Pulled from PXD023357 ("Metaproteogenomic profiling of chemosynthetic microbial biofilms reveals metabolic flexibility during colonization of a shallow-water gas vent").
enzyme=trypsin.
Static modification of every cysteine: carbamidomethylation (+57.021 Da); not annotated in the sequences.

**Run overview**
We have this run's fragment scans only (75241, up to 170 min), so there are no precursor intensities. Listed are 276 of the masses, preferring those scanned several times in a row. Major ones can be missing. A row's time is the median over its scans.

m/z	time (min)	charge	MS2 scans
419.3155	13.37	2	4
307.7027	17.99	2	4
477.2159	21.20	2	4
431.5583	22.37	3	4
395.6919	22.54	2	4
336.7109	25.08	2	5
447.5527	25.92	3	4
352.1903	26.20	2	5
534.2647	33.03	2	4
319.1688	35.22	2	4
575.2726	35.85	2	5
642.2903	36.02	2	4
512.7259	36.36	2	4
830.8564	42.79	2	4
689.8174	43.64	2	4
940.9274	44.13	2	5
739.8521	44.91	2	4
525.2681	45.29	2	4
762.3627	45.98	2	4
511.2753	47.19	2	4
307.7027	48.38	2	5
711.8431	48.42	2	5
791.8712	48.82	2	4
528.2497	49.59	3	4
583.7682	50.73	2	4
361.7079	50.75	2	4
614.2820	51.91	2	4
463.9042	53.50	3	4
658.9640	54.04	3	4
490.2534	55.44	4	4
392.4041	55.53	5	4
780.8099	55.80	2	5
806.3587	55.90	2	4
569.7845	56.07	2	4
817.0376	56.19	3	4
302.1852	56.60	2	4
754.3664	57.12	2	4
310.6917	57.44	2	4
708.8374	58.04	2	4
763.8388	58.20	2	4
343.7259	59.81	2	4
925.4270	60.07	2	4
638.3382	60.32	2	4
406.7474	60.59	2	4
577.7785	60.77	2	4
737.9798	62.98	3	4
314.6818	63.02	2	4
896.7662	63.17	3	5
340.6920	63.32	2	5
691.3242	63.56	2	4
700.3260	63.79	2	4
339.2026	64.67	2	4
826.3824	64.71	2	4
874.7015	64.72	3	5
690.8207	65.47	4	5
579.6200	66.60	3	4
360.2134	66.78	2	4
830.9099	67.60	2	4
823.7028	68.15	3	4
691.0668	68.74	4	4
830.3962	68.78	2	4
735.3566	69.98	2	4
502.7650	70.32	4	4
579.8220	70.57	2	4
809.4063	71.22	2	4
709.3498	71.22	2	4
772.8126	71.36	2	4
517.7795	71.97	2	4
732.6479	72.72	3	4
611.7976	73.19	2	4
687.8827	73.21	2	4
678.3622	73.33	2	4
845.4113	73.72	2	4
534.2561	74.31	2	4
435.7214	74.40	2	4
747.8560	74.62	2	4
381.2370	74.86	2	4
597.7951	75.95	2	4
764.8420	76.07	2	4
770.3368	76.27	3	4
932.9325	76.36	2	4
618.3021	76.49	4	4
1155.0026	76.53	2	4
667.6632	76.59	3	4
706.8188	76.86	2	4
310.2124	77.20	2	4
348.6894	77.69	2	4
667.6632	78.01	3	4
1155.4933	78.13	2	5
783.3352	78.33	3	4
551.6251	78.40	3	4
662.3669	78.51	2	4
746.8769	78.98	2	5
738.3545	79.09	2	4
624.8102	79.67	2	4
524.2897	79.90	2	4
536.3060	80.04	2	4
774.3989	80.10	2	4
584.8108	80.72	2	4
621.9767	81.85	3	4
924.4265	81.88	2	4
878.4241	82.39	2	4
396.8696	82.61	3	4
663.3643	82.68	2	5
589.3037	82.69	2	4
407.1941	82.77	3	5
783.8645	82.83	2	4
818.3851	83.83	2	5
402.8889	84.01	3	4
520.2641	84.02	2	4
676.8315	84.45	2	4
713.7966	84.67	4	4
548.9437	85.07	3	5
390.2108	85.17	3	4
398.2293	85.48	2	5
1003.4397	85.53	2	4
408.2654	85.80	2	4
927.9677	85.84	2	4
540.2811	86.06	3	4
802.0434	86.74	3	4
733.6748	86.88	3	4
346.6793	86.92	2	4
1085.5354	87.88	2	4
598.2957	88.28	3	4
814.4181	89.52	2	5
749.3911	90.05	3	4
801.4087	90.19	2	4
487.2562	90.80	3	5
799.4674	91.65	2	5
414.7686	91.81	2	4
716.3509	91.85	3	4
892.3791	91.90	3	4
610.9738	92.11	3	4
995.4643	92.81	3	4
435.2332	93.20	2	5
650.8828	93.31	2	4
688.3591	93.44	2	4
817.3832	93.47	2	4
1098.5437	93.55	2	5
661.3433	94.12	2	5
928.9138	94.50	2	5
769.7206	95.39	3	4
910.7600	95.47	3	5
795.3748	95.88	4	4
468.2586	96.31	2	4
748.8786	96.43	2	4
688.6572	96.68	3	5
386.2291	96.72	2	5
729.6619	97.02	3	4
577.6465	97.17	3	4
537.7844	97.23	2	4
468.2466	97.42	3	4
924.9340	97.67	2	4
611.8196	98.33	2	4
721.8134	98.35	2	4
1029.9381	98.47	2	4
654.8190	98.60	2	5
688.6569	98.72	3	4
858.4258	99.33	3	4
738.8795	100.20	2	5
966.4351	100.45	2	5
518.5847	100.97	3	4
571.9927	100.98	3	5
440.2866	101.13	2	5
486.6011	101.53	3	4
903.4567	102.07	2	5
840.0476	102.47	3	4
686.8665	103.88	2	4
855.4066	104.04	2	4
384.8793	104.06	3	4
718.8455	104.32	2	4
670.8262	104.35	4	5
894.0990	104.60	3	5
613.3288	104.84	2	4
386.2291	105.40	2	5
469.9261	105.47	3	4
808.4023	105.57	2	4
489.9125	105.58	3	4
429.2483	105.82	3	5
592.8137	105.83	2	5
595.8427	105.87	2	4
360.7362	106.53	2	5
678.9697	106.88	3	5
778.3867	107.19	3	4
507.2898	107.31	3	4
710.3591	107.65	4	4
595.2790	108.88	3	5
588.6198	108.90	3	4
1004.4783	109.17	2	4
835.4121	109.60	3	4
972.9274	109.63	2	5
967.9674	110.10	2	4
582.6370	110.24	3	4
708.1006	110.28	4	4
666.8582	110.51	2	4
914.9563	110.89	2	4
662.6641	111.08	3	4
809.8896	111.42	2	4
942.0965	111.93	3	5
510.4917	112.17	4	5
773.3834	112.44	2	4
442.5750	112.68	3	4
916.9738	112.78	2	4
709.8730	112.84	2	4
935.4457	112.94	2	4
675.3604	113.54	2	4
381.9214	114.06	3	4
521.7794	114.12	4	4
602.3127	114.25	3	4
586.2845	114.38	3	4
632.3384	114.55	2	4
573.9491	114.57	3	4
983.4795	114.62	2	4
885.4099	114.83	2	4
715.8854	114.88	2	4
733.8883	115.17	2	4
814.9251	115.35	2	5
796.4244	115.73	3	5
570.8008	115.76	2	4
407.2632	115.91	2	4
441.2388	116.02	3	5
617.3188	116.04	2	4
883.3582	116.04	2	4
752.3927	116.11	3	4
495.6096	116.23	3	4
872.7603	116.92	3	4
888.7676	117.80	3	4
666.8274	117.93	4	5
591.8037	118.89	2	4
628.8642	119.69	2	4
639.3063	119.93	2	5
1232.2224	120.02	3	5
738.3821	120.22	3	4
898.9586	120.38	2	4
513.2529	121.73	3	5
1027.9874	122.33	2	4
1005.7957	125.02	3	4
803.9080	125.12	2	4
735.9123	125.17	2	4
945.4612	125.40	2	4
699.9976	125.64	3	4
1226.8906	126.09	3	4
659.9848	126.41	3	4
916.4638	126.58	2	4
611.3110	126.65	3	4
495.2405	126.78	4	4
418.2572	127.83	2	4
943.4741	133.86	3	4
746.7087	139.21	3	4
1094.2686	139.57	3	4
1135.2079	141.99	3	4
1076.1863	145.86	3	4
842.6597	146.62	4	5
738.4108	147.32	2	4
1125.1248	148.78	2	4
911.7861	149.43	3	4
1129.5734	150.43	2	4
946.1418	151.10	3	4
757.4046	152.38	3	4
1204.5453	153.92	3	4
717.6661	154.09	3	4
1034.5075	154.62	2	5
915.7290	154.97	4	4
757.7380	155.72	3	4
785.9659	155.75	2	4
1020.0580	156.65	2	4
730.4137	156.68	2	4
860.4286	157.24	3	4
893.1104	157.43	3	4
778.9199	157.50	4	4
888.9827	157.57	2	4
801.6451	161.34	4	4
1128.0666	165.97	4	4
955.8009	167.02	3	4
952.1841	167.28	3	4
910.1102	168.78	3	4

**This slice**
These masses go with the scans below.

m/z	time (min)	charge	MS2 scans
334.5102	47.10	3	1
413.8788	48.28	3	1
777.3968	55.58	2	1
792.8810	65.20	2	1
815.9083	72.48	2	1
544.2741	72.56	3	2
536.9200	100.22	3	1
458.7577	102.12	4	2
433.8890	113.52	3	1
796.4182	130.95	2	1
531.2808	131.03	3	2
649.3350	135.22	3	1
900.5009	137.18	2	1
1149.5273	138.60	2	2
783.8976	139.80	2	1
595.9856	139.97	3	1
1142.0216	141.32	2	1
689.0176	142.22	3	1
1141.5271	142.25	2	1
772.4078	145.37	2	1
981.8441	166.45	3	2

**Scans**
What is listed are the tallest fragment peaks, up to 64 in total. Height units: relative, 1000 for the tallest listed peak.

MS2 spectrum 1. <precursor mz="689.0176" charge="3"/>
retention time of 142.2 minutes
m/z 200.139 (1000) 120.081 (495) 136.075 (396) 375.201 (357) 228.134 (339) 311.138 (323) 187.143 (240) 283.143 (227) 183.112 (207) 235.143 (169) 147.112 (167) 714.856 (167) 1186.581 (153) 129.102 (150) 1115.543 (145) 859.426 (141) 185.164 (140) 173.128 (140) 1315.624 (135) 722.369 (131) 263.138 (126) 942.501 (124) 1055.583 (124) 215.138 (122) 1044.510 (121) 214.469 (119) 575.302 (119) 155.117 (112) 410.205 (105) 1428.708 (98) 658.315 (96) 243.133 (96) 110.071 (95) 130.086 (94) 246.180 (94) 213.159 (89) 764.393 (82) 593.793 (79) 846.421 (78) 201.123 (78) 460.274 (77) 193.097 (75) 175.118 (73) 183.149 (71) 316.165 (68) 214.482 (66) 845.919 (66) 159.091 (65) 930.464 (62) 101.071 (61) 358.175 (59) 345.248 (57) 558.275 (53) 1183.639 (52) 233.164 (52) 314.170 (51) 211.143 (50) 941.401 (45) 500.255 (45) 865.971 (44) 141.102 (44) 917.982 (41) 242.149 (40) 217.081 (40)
Interpretation: NLFYVLEAADAHFNDVVK (0.99)
Assigned peaks:
imm. H: 110.071
imm. F: 120.081
y1-H2O: 129.102
y1-NH3: 130.086
imm. Y: 136.075
y1: 147.112
y3(2+): 173.128
internal VL-CO: 185.164
a2: 200.139
internal VL: 213.159
internal LE-CO: 215.138
b2: 228.134
internal YV-CO: 235.143
internal LE: 243.133
y2: 246.180
internal YV: 263.138
internal FY-CO: 283.143
internal FY: 311.138
internal LEA: 314.170
y3: 345.248
b3-NH3: 358.175
b3: 375.201
internal FYV: 410.205
y4: 460.274
y10(2+): 558.275
y11(2+): 593.793
y12(2+): 658.315
y13(2+): 714.856
y14(2+): 764.393
y15(2+): 845.919
y15(2+) 13C: 846.421
y9: 1044.510
y10: 1115.543
y11: 1186.581
y12: 1315.624
y13: 1428.708

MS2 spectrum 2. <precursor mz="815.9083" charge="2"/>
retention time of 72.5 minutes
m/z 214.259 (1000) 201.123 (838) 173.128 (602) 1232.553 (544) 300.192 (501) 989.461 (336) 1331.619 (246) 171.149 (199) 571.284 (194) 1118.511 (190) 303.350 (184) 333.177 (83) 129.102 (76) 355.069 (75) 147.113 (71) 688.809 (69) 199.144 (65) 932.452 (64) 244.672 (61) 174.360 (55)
Interpretation: TVVVNEGDFVHTGEK (0.99)
Assigned peaks:
y1-H2O: 129.102
y1: 147.113
internal VV-CO: 171.149
a2: 173.128
internal VV: 199.144
b2: 201.123
b3: 300.192
y3: 333.177
y5: 571.284
y8: 932.452
y9: 989.461
y10: 1118.511
y11: 1232.553
y12: 1331.619

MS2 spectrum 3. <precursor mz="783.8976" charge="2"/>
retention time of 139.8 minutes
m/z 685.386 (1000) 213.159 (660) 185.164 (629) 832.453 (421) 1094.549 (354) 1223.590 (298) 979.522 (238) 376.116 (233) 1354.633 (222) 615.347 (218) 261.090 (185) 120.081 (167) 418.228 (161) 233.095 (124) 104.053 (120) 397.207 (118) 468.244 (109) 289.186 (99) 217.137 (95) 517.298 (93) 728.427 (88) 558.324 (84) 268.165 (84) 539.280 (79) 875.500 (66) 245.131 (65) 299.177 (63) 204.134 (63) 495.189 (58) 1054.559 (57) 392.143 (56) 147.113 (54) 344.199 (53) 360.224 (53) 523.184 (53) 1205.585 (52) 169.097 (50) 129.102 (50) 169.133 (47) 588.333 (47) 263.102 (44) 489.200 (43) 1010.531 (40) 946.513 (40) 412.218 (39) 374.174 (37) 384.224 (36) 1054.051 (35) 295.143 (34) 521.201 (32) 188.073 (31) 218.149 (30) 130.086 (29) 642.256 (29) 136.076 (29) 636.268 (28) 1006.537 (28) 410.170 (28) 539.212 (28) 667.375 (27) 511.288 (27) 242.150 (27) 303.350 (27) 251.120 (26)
Interpretation: unknown

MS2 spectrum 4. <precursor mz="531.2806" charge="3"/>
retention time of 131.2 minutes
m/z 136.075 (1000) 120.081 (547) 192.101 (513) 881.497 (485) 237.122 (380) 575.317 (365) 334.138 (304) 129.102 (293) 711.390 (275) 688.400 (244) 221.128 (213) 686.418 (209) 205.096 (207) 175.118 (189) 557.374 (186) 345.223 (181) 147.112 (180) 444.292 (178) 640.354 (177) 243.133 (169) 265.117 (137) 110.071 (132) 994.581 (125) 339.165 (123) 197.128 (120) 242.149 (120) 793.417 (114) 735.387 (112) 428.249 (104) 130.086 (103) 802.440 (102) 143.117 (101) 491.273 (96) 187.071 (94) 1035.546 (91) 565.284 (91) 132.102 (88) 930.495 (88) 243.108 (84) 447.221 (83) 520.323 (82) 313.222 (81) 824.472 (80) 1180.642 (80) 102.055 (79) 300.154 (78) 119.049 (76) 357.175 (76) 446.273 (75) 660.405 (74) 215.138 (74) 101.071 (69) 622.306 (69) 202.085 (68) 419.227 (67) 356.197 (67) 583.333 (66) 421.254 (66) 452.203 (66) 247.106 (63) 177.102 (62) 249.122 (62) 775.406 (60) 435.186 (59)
Interpretation: YTFGEIGLAGHWIK (0.99)
Assigned peaks:
imm. E: 102.055
imm. H: 110.071
imm. F: 120.081
y1-H2O: 129.102
y1-NH3: 130.086
imm. Y: 136.075
y1: 147.112
a2: 237.122
internal GLA: 242.149
b2-H2O: 247.106
b2: 265.117
internal GEI: 300.154
internal FGE: 334.138
y6(2+): 356.197
internal GEIG: 357.175
internal TFGE: 435.186
y3: 446.273
internal FGEI: 447.221
internal AGHW: 452.203
y4: 583.333
y5: 640.354
y6: 711.390
y7: 824.472
y8: 881.497
y9: 994.581
y11: 1180.642

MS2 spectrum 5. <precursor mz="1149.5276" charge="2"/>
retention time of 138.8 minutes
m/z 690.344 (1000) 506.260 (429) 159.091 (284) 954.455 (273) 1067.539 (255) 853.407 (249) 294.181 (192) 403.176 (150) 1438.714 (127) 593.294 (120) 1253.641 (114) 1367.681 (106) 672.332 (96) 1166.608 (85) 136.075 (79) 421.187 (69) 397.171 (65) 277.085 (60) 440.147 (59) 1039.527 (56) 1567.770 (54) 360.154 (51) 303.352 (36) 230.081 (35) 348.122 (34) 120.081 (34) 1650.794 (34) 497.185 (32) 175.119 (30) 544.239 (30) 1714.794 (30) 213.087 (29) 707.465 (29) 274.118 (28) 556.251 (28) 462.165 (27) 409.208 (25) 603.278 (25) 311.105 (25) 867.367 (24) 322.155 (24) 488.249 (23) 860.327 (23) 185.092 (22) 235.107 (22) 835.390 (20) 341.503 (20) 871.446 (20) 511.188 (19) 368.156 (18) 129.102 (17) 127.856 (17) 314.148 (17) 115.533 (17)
Interpretation: FSWYM[+15.9949]EANSVITYPSPDFK (0.99)
Assigned peaks:
imm. F: 120.081
y1-H2O: 129.102
imm. Y: 136.075
imm. W: 159.091
internal PS: 185.092
internal PD: 213.087
b2: 235.107
internal SW: 274.118
internal M[+15.9949]E: 277.085
y2: 294.181
internal YM[+15.9949]: 311.105
internal M[+15.9949]EA: 348.122
internal PDF: 360.154
internal PSPD: 397.171
b3-H2O: 403.176
y3: 409.208
b3: 421.187
internal YM[+15.9949]E: 440.147
internal M[+15.9949]EAN: 462.165
y4-H2O: 488.249
internal WYM[+15.9949]: 497.185
y4: 506.260
internal YM[+15.9949]EA: 511.188
internal PSPDF: 544.239
y5: 593.294
y6-H2O: 672.332
y6: 690.344
y7-H2O: 835.390
y7: 853.407
b6: 860.327
b7-CH4SO: 867.367
y8: 954.455
y9: 1067.539
y10: 1166.608
y11: 1253.641
y12: 1367.681
y13: 1438.714
y14: 1567.770
y15-CH4SO: 1650.794
y15: 1714.794

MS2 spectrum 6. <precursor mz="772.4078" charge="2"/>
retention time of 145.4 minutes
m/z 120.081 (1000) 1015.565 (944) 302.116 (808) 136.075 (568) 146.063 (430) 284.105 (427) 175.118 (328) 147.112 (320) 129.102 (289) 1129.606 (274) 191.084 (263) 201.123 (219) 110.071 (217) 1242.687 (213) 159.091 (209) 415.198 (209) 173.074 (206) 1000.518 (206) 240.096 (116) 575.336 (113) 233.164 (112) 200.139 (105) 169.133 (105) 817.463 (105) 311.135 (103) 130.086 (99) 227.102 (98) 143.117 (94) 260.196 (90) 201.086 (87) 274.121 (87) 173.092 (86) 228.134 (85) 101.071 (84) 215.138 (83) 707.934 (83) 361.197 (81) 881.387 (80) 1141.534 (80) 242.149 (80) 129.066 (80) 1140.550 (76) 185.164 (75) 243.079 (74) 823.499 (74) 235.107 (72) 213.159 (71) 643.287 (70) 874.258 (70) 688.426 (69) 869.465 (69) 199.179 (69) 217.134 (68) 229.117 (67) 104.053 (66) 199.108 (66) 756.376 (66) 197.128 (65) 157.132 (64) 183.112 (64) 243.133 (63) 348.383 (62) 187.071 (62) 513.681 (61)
Interpretation: [+42.0106]-MQLNPTEISDLIK (0.99)
Assigned peaks:
imm. Q: 101.071
imm. M: 104.053
y1-H2O: 129.102
y1-NH3: 130.086
a1: 146.063
y1: 147.112
y2: 260.196
a2: 274.121
b2-H2O: 284.105
b2: 302.116
b3: 415.198
y5: 575.336
internal PTEISD: 643.287
y6: 688.426
y7: 817.463
y9: 1015.565
y10: 1129.606
y11: 1242.687

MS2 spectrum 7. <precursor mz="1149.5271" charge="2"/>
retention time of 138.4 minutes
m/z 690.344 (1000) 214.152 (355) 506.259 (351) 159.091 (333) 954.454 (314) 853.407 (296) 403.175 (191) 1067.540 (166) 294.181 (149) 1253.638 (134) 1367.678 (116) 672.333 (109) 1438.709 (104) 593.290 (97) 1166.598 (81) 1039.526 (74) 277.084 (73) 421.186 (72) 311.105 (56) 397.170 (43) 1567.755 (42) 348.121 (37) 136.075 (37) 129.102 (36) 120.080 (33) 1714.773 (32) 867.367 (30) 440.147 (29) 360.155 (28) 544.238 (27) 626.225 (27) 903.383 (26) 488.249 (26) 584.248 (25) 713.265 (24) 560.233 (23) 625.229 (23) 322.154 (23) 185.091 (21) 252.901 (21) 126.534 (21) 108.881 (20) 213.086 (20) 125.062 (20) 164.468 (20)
Same precursor as scan 5 and at about the same time. Recurring here: that scan's y7, y8, y9, y10, y11, y12, y13 and y14.
Interpretation: FSWYM[+15.9949]EANSVITYPSPDFK (0.99)
Assigned peaks:
imm. F: 120.080
y1-H2O: 129.102
imm. Y: 136.075
imm. W: 159.091
internal PS: 185.091
internal PD: 213.086
internal M[+15.9949]E: 277.084
y2: 294.181
internal YM[+15.9949]: 311.105
internal M[+15.9949]EA: 348.121
internal PDF: 360.155
internal PSPD: 397.170
b3-H2O: 403.175
b3: 421.186
internal YM[+15.9949]E: 440.147
y4-H2O: 488.249
y4: 506.259
internal PSPDF: 544.238
b4: 584.248
y5: 593.290
internal WYM[+15.9949]E: 626.225
y6-H2O: 672.333
y6: 690.344
y7: 853.407
b7-CH4SO: 867.367
y8: 954.454
y9: 1067.540
y10: 1166.598
y11: 1253.638
y12: 1367.678
y13: 1438.709
y14: 1567.755

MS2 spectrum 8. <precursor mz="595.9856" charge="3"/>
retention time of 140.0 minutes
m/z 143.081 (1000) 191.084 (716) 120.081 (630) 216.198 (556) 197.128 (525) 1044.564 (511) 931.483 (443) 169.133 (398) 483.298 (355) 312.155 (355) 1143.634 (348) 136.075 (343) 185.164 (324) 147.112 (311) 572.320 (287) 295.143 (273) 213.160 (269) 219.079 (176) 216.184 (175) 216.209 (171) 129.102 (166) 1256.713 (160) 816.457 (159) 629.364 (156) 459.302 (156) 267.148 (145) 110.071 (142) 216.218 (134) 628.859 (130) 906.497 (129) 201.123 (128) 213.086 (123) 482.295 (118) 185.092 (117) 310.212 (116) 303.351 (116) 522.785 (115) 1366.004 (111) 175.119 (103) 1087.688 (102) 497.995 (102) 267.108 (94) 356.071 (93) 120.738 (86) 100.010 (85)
Interpretation: SMDPVIVLDEIDKVGR (0.99)
Assigned peaks:
y1: 175.119
a2: 191.084
b2: 219.079
internal PVI: 310.212
internal DPV: 312.155
y4: 459.302
y9(2+): 522.785
y10(2+): 572.320
y11(2+): 628.859
y11(2+) 13C: 629.364
y7: 816.457
y8: 931.483
y9: 1044.564
y10: 1143.634
y11: 1256.713

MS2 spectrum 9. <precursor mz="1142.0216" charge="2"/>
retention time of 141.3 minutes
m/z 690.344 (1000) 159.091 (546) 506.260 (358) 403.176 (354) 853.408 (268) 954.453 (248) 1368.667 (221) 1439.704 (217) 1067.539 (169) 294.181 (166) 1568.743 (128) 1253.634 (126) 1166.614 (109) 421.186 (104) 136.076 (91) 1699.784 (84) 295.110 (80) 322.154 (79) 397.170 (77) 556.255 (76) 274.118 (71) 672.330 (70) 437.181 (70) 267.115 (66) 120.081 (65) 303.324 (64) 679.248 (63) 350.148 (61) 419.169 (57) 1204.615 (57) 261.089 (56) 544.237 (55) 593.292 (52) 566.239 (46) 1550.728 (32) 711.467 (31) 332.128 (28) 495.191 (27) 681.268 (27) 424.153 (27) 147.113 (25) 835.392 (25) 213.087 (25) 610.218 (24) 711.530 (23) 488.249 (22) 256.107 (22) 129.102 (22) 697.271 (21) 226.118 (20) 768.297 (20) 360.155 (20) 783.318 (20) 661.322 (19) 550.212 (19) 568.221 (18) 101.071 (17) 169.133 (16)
Against scan 7, this peptide measures about 15.01 Da lighter. Shared peaks include scan 7's y4, y5, y6, y7, y8, y9, y10 and y11.
Interpretation: FSWYMEAN[+0.9840]SVITYPSPDFK (0.99)
Assigned peaks:
imm. F: 120.081
y1-H2O: 129.102
imm. Y: 136.076
y1: 147.113
imm. W: 159.091
internal PD: 213.087
internal SW-H2O: 256.107
internal ME: 261.089
internal YM-CO: 267.115
internal SW: 274.118
y2: 294.181
internal YM: 295.110
internal WY-CO: 322.154
internal MEA: 332.128
internal WY: 350.148
internal PDF: 360.155
internal PSPD: 397.170
b3-H2O: 403.176
internal SWY-H2O: 419.169
b3: 421.186
internal YME: 424.153
internal SWY: 437.181
y4-H2O: 488.249
internal YMEA: 495.191
y4: 506.260
internal PSPDF: 544.237
b4-H2O: 566.239
internal SWYM: 568.221
y5: 593.292
y6-H2O: 672.330
y6: 690.344
y7-H2O: 835.392
y7: 853.408
y8: 954.453
y9: 1067.539
y10: 1166.614
y11: 1253.634
y12: 1368.667
y13: 1439.704
y14-H2O: 1550.728
y14: 1568.743
y15: 1699.784

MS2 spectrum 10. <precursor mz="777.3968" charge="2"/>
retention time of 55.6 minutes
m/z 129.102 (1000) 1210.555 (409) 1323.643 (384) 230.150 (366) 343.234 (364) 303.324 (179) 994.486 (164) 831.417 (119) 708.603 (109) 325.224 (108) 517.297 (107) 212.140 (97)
Interpretation: TKLSEYGEQLQEK isolated at M+1 (0.90)
Assigned peaks:
y1-H2O: 129.102
b2-H2O: 212.140
b2: 230.150
b3-H2O: 325.224
b3: 343.234
y4: 517.297
y7: 831.417
y8: 994.486
y10: 1210.555
y11: 1323.643

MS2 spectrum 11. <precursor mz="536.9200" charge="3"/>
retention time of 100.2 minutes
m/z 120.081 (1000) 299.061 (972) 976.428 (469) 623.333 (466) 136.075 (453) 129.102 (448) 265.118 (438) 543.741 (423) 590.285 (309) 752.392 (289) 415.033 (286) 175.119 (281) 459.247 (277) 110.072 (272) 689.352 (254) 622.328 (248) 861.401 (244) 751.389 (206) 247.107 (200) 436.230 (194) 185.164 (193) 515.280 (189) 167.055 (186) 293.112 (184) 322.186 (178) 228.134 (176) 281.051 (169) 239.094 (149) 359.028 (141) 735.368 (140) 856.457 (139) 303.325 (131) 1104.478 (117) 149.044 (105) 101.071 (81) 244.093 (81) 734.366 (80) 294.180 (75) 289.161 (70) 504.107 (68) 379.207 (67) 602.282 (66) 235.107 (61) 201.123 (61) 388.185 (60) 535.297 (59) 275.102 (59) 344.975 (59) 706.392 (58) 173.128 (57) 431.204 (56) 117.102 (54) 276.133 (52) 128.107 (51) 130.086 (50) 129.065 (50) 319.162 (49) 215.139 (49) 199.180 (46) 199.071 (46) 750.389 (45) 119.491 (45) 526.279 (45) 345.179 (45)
Interpretation: EYIVQDGDVMHFR (0.99)
Assigned peaks:
imm. Q: 101.071
imm. H: 110.072
imm. F: 120.081
imm. Y: 136.075
y1: 175.119
internal VQ: 228.134
internal QD: 244.093
a2: 265.118
b2-H2O: 275.102
b2: 293.112
y2: 322.186
y5(2+): 345.179
b3-H2O: 388.185
y7(2+): 431.204
y3: 459.247
y9-H2O(2+): 543.741
y4: 590.285
y10(2+): 602.282
y5: 689.352
y7: 861.401
y8: 976.428
y9: 1104.478

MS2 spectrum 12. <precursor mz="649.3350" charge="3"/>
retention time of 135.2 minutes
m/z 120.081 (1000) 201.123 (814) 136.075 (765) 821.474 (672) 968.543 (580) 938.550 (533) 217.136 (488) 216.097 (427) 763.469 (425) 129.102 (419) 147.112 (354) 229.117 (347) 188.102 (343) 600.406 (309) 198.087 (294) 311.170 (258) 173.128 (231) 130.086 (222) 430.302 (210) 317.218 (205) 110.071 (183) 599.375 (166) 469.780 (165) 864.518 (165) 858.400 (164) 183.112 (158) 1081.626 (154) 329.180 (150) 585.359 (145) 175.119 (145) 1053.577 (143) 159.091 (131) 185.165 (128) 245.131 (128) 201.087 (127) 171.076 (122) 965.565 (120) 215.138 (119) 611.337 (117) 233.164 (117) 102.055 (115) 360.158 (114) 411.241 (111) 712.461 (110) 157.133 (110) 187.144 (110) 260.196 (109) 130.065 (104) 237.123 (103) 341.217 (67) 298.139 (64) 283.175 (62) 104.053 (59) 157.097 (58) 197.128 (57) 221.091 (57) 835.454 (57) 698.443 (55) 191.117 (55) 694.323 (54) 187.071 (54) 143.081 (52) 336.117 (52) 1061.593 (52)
Interpretation: IDYGFAEANTTYGIIGIK (0.99)
Assigned peaks:
imm. E: 102.055
imm. F: 120.081
y1-H2O: 129.102
y1-NH3: 130.086
imm. Y: 136.075
y1: 147.112
a2: 201.123
b2: 229.117
y2: 260.196
y3: 317.218
internal DYG: 336.117
internal GIIG: 341.217
y4: 430.302
y6: 600.406
y7: 763.469
y8: 864.518
y9: 965.565
y10-H2O: 1061.593

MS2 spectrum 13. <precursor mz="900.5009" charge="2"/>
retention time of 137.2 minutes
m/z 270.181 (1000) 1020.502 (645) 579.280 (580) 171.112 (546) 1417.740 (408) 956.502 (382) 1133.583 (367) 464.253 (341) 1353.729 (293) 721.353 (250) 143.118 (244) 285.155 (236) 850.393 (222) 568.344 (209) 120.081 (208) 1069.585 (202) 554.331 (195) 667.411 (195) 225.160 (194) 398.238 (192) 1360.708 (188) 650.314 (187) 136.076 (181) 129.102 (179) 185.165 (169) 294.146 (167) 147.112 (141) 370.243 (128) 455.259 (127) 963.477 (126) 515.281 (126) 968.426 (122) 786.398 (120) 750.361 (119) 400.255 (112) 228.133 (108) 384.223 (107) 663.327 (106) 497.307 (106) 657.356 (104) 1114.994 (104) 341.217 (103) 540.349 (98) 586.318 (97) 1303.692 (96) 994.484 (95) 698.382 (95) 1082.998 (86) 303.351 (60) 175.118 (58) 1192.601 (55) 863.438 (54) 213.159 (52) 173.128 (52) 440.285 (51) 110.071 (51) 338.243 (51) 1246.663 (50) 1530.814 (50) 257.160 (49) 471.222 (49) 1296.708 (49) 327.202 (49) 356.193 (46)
Interpretation: AVVIGGGLLGLEAAN[+0.9840]GLM[+15.9949]K (0.99)
Assigned peaks:
y1-H2O: 129.102
a2: 143.118
y1: 147.112
b2: 171.112
internal VI-CO: 185.165
internal VI: 213.159
internal IGG: 228.133
b3: 270.181
internal IGGG: 285.155
y2: 294.146
internal VIGG: 327.202
internal GGLL: 341.217
y4-CH4SO: 400.255
b5: 440.285
y4: 464.253
b6: 497.307
y5-CH4SO: 515.281
b7: 554.331
y5: 579.280
y6-CH4SO: 586.318
y6: 650.314
y7-CH4SO: 657.356
b8: 667.411
y7: 721.353
y8-CH4SO: 786.398
y8: 850.393
y10-CH4SO: 956.502
y9: 963.477
y10: 1020.502
y11-CH4SO: 1069.585
y11: 1133.583
y12: 1246.663
y14-CH4SO: 1296.708
y13: 1303.692
y15-CH4SO: 1353.729
y14: 1360.708
y15: 1417.740
y16: 1530.814

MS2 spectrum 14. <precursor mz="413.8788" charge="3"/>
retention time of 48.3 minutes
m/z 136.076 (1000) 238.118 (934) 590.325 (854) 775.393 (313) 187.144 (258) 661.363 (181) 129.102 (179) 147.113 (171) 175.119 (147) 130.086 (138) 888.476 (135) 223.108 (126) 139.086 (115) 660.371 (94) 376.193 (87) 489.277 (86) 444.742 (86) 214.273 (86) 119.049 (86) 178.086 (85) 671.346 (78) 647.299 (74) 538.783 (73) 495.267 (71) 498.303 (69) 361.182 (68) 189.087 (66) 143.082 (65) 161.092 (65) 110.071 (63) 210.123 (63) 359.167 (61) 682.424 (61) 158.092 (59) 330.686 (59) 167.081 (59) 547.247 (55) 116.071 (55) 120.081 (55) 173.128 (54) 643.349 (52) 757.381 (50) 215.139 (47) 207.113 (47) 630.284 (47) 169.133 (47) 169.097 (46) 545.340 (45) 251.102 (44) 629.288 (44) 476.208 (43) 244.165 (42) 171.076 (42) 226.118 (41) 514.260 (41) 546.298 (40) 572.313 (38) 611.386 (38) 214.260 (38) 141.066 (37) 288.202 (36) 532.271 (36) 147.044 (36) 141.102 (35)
Interpretation: YSTIDDRLEK (0.99)
Assigned peaks:
y1-H2O: 129.102
y1-NH3: 130.086
imm. Y: 136.076
y1: 147.113
a2: 223.108
b2: 251.102
y5(2+): 330.686
y7(2+): 444.742
y8(2+): 495.267
internal DRLE: 514.260
y9(2+): 538.783
y4: 545.340
y5: 660.371
y6-H2O: 757.381
y6: 775.393
y7: 888.476

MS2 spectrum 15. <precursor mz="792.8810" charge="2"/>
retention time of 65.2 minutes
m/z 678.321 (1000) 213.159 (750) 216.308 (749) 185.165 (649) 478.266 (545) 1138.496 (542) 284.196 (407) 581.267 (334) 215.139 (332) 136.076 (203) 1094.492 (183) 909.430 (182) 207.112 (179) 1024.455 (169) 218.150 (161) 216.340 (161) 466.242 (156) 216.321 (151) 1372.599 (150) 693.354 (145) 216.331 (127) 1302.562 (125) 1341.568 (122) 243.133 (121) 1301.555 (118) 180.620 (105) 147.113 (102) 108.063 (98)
Interpretation: VLAYNDDTTNPYAK (0.99)
Assigned peaks:
imm. Y: 136.076
y1: 147.113
a2: 185.165
b2: 213.159
y2: 218.150
b3: 284.196
y4: 478.266
y6: 693.354
y8: 909.430
y9: 1024.455
y10: 1138.496
y11: 1301.555
y11 13C: 1302.562
y12: 1372.599

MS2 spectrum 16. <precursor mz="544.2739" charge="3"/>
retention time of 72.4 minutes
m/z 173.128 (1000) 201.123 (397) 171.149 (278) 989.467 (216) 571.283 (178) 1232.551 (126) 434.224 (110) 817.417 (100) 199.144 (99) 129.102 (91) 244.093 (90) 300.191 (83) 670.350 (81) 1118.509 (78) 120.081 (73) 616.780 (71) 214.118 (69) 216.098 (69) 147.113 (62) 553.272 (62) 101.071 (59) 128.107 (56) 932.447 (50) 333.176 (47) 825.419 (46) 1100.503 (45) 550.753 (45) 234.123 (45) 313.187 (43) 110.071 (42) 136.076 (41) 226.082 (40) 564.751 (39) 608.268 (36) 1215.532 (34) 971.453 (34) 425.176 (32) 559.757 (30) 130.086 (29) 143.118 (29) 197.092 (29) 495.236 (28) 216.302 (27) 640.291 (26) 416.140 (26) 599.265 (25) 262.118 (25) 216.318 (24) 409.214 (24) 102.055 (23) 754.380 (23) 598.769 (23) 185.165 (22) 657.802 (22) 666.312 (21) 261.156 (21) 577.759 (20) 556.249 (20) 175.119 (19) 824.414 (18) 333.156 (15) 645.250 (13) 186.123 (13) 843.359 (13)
The same neutral mass as scan 2, in a different charge state and at about the same time. The peaks in common include scan 2's b3, y1, y3, y5, y8, y9, y10 and y11.
Interpretation: TVVVNEGDFVHTGEK (0.99)
Assigned peaks:
imm. E: 102.055
imm. H: 110.071
imm. F: 120.081
y1-H2O: 129.102
y1-NH3: 130.086
y1: 147.113
internal VV-CO: 171.149
a2: 173.128
internal VN-CO: 186.123
internal VV: 199.144
b2: 201.123
internal VN: 214.118
internal NE-CO: 216.098
internal NE-H2O: 226.082
internal NE: 244.093
b3: 300.191
internal VVN: 313.187
y3: 333.176
y7(2+): 409.214
internal NEGD: 416.140
internal HTGE: 425.176
y4: 434.224
y9(2+): 495.236
y10-H2O(2+): 550.753
y5-H2O: 553.272
y10(2+): 559.757
y5: 571.283
y11-NH3(2+): 608.268
y11(2+): 616.780
y12-NH3(2+): 657.802
y12(2+): 666.312
y6: 670.350
y7: 817.417
y8: 932.447
y9-H2O: 971.453
y9: 989.467
y10-H2O: 1100.503
y10: 1118.509
y11-NH3: 1215.532
y11: 1232.551

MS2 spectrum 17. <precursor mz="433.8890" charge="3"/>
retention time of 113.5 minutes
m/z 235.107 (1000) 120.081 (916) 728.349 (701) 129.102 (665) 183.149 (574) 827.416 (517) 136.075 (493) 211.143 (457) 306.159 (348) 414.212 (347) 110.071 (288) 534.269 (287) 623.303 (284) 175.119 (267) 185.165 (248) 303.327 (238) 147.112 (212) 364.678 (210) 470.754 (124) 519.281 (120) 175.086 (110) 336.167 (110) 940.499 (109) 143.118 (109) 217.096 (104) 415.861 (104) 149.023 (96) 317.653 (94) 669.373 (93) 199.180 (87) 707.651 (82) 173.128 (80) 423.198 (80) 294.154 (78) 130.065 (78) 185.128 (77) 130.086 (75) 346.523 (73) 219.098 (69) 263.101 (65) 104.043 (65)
Interpretation: DFPLVGHVEMR (0.99)
Assigned peaks:
imm. H: 110.071
imm. F: 120.081
y1: 175.119
internal PL-CO: 183.149
internal PL: 211.143
a2: 235.107
b2: 263.101
internal VGH: 294.154
y2: 306.159
y5(2+): 336.167
y9(3+): 346.523
y6(2+): 364.678
y7(2+): 414.212
internal GHVE: 423.198
y8(2+): 470.754
y9(2+): 519.281
y4: 534.269
y6: 728.349
y7: 827.416
y8: 940.499

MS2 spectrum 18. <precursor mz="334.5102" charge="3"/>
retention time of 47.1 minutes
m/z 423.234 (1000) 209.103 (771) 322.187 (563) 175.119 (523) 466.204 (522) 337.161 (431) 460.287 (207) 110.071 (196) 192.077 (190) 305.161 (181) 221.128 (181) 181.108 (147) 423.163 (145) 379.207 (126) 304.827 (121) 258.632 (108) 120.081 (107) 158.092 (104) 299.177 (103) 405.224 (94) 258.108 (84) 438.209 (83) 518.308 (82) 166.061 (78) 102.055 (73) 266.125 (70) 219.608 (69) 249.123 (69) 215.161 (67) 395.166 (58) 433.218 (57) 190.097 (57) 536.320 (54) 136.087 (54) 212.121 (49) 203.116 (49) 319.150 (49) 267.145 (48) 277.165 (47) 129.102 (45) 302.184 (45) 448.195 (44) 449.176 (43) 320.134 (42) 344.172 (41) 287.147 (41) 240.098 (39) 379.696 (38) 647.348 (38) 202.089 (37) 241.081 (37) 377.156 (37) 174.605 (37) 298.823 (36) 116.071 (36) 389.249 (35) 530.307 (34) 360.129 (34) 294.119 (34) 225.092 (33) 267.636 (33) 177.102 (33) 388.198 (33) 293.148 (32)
Interpretation: AHQELTFR (0.99)
Assigned peaks:
imm. E: 102.055
imm. H: 110.071
imm. F: 120.081
y1-NH3: 158.092
y1: 175.119
a2: 181.108
y3-H2O(2+): 203.116
b2: 209.103
y3(2+): 212.121
internal TF-CO: 221.128
b4-NH3(2+): 225.092
internal QE-H2O: 240.098
internal TF: 249.123
internal QE: 258.108
internal HQ: 266.125
y2-NH3: 305.161
b3-H2O: 319.150
b3-NH3: 320.134
y2: 322.187
b3: 337.161
internal HQE-H2O: 377.156
internal HQE: 395.166
y3-H2O: 405.224
y3: 423.234
a4: 438.209
b4-H2O: 448.195
b4-NH3: 449.176
b4: 466.204
y4-H2O: 518.308
y4: 536.320
y5-H2O: 647.348

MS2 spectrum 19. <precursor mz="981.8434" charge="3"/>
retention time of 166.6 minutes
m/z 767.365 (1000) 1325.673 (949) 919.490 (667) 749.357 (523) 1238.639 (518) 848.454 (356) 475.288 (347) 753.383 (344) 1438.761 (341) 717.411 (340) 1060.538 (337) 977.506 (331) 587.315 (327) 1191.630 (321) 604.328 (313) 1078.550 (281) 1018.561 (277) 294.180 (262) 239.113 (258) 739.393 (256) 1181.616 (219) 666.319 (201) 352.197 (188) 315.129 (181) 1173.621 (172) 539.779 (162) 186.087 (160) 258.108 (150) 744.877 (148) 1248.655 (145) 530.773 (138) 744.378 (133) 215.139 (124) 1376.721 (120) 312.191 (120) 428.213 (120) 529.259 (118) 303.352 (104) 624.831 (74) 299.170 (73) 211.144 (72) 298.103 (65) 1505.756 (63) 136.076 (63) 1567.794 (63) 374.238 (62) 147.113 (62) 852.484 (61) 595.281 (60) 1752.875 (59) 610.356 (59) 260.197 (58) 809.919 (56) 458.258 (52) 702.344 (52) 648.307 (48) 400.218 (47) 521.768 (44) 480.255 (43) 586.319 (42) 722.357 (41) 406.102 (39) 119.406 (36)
Interpretation: THLQDATPLTLGQELSGYVAMLETNLK (0.50); THLQDATPLTLGQEISGYVAMLETNLK (0.50)
Mass alone cannot separate the I and L versions.
Assigned peaks (first sequence):
imm. Y: 136.076
y1: 147.113
internal GQ: 186.087
internal PL: 211.144
internal LT: 215.139
b2: 239.113
internal QE: 258.108
y2: 260.197
internal TPL-H2O: 294.180
internal LGQ: 299.170
internal TPL: 312.191
internal QDA: 315.129
b3: 352.197
y3: 374.238
internal TLGQ: 400.218
internal LQDA: 428.213
y4-NH3: 458.258
y4: 475.288
b4: 480.255
b10-H2O(2+): 530.773
b10(2+): 539.779
y5-H2O: 586.319
b5: 595.281
y5: 604.328
internal PLTLGQ: 610.356
b12(2+): 624.831
b6-H2O: 648.307
b6: 666.319
y6: 717.411
b14-H2O(2+): 744.378
b14-H2O(2+) 13C: 744.877
b7-H2O: 749.357
b14(2+): 753.383
b7: 767.365
b15(2+): 809.919
y7: 848.454
y8: 919.490
b9: 977.506
y9: 1018.561
b10-H2O: 1060.538
b10: 1078.550
b11-H2O: 1173.621
y10: 1181.616
b11: 1191.630
y11: 1238.639
b12: 1248.655
y12: 1325.673
b13: 1376.721
y13: 1438.761
b14: 1505.756
y14: 1567.794
y16: 1752.875

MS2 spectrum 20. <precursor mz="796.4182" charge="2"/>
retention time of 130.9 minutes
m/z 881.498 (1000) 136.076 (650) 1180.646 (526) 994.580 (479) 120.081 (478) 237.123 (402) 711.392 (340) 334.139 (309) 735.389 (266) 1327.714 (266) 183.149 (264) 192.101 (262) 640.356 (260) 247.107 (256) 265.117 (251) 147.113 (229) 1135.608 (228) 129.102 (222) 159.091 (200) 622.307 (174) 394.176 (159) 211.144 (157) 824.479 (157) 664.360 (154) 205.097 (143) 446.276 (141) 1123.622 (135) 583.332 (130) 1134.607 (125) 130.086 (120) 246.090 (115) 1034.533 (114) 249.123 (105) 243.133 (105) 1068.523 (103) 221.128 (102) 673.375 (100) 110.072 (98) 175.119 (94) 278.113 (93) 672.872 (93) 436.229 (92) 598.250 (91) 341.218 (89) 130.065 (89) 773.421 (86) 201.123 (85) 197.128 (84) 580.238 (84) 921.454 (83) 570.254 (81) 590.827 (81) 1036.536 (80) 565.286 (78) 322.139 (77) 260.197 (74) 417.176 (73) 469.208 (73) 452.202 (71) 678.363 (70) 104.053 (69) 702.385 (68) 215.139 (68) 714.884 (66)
The same neutral mass as scan 4, in a different charge state and at about the same time. Recurring here: scan 4's y3, y4, y5, y6, y7, y8, y9 and y11.
Interpretation: YTFGEIGLAGHWIK (0.99)
Assigned peaks:
imm. H: 110.072
imm. F: 120.081
y1-H2O: 129.102
y1-NH3: 130.086
imm. Y: 136.076
y1: 147.113
imm. W: 159.091
internal FG: 205.097
internal EI-CO: 215.139
internal TF-CO: 221.128
a2: 237.123
internal EI: 243.133
b2-H2O: 247.107
internal TF: 249.123
y2: 260.197
b2: 265.117
internal FGE: 334.139
b3-H2O: 394.176
y3: 446.276
internal AGHW: 452.202
b4: 469.208
a5: 570.254
b5-H2O: 580.238
y4: 583.332
y11(2+): 590.827
b5: 598.250
y5: 640.356
y12(2+): 664.360
y6: 711.392
y13(2+): 714.884
y7: 824.479
y8: 881.498
y9: 994.580
y10: 1123.622
y11: 1180.646
y12: 1327.714

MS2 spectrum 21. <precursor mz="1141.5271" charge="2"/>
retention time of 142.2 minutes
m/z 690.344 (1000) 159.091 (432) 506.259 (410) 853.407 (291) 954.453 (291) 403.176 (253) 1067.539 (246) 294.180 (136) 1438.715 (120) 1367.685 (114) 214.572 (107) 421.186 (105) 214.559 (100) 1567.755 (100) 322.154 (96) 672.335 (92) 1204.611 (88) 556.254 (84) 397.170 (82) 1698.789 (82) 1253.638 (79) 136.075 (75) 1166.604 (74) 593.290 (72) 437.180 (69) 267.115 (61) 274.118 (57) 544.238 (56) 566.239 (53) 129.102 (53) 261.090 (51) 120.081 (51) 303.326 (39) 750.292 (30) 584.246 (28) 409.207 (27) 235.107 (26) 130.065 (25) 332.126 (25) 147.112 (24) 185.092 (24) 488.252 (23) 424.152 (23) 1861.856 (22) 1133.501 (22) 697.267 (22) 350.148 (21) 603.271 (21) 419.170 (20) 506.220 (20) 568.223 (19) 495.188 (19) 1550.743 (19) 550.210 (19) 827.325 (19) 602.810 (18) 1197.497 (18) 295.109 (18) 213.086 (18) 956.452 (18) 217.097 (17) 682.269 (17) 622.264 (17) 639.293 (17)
Compared with scan 9, the neutral mass is about 0.99 Da lighter. Shared peaks include scan 9's y4, y5, y6, y7, y8, y9, y10 and y11. Shifted by that mass: that scan's y12 to 1367.685, y13 to 1438.715, y14 to 1567.755, y15 to 1698.789.
Interpretation: FSWYMEANSVITYPSPDFK (0.99)
Assigned peaks:
imm. F: 120.081
y1-H2O: 129.102
imm. Y: 136.075
y1: 147.112
imm. W: 159.091
internal PS: 185.092
internal PD: 213.086
b2-H2O: 217.097
b2: 235.107
internal ME: 261.090
internal YM-CO: 267.115
internal SW: 274.118
y2: 294.180
internal YM: 295.109
internal WY-CO: 322.154
internal MEA: 332.126
internal WY: 350.148
internal PSPD: 397.170
b3-H2O: 403.176
y3: 409.207
internal SWY-H2O: 419.170
b3: 421.186
internal YME: 424.152
internal SWY: 437.180
y4-H2O: 488.252
internal YMEA: 495.188
y4: 506.259
internal PSPDF: 544.238
a4: 556.254
b4-H2O: 566.239
internal SWYM: 568.223
b4: 584.246
y5: 593.290
y6-H2O: 672.335
y6: 690.344
y7: 853.407
y8: 954.453
y9: 1067.539
y10: 1166.604
b10-H2O: 1197.497
y11: 1253.638
y12: 1367.685
y13: 1438.715
y14-NH3: 1550.743
y14: 1567.755
y15: 1698.789
y16: 1861.856

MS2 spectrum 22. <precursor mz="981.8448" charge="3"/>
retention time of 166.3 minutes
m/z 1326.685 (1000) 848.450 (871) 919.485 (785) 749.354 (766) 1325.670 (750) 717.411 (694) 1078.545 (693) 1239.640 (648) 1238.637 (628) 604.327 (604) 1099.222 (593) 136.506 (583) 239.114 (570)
Interpretation: THLQDATPLTLGQELSGYVAMLETNLK (0.45); THLQDATPLTLGQEISGYVAMLETNLK (0.45)
Mass alone cannot separate the I and L versions.
Assigned peaks (first sequence):
b2: 239.114
y5: 604.327
y6: 717.411
b7-H2O: 749.354
y7: 848.450
y8: 919.485
b10: 1078.545
y11: 1238.637
y11 13C: 1239.640
y12: 1325.670

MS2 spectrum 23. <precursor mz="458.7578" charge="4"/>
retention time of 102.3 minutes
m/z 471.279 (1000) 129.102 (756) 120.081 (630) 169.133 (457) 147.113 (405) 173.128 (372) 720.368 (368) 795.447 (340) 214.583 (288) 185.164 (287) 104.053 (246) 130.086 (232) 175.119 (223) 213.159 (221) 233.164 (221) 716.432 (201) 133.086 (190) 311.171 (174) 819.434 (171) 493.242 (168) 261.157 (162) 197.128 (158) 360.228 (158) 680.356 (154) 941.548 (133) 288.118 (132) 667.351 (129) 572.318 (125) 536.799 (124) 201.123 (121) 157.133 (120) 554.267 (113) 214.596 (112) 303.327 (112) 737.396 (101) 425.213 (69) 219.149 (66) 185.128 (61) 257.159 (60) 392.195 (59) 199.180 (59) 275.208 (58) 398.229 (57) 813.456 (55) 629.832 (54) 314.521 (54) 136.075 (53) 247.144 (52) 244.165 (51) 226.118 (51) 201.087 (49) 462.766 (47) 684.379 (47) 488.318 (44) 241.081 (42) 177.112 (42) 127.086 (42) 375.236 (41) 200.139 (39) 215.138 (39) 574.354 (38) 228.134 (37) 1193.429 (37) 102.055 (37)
Interpretation: IVFLTDAMPNRGELKK (0.99)
Assigned peaks:
imm. E: 102.055
imm. M: 104.053
imm. F: 120.081
y1-H2O: 129.102
y1-NH3: 130.086
y1: 147.113
a2: 185.164
b2: 213.159
y2: 275.208
internal TDA: 288.118
y8(3+): 314.521
b3: 360.228
y8-NH3(2+): 462.766
y8(2+): 471.279
y9(2+): 536.799
internal PNRGE: 554.267
y10(2+): 572.318
b5: 574.354
b11(2+): 629.832
internal PNRGEL: 667.351
y12(2+): 680.356
y8: 941.548

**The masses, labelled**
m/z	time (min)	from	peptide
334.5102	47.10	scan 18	AHQELTFR
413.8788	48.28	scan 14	YSTIDDRLEK
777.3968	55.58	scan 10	TKLSEYGEQLQEK isolated at M+1
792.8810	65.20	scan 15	VLAYNDDTTNPYAK
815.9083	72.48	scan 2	TVVVNEGDFVHTGEK
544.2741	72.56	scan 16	TVVVNEGDFVHTGEK
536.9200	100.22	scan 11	EYIVQDGDVMHFR
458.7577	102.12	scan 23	IVFLTDAMPNRGELKK
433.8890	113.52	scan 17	DFPLVGHVEMR
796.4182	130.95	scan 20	YTFGEIGLAGHWIK
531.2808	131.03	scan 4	YTFGEIGLAGHWIK
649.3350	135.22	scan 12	IDYGFAEANTTYGIIGIK
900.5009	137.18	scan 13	AVVIGGGLLGLEAAN[+0.9840]GLM[+15.9949]K
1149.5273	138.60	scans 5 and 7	FSWYM[+15.9949]EANSVITYPSPDFK
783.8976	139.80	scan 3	unassigned
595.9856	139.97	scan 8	SMDPVIVLDEIDKVGR
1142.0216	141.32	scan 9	FSWYMEAN[+0.9840]SVITYPSPDFK
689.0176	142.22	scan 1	NLFYVLEAADAHFNDVVK
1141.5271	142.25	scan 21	FSWYMEANSVITYPSPDFK
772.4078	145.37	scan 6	[+42.0106]-MQLNPTEISDLIK
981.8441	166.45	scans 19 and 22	THLQDATPLTLGQELSGYVAMLETNLK (I or L uncertain)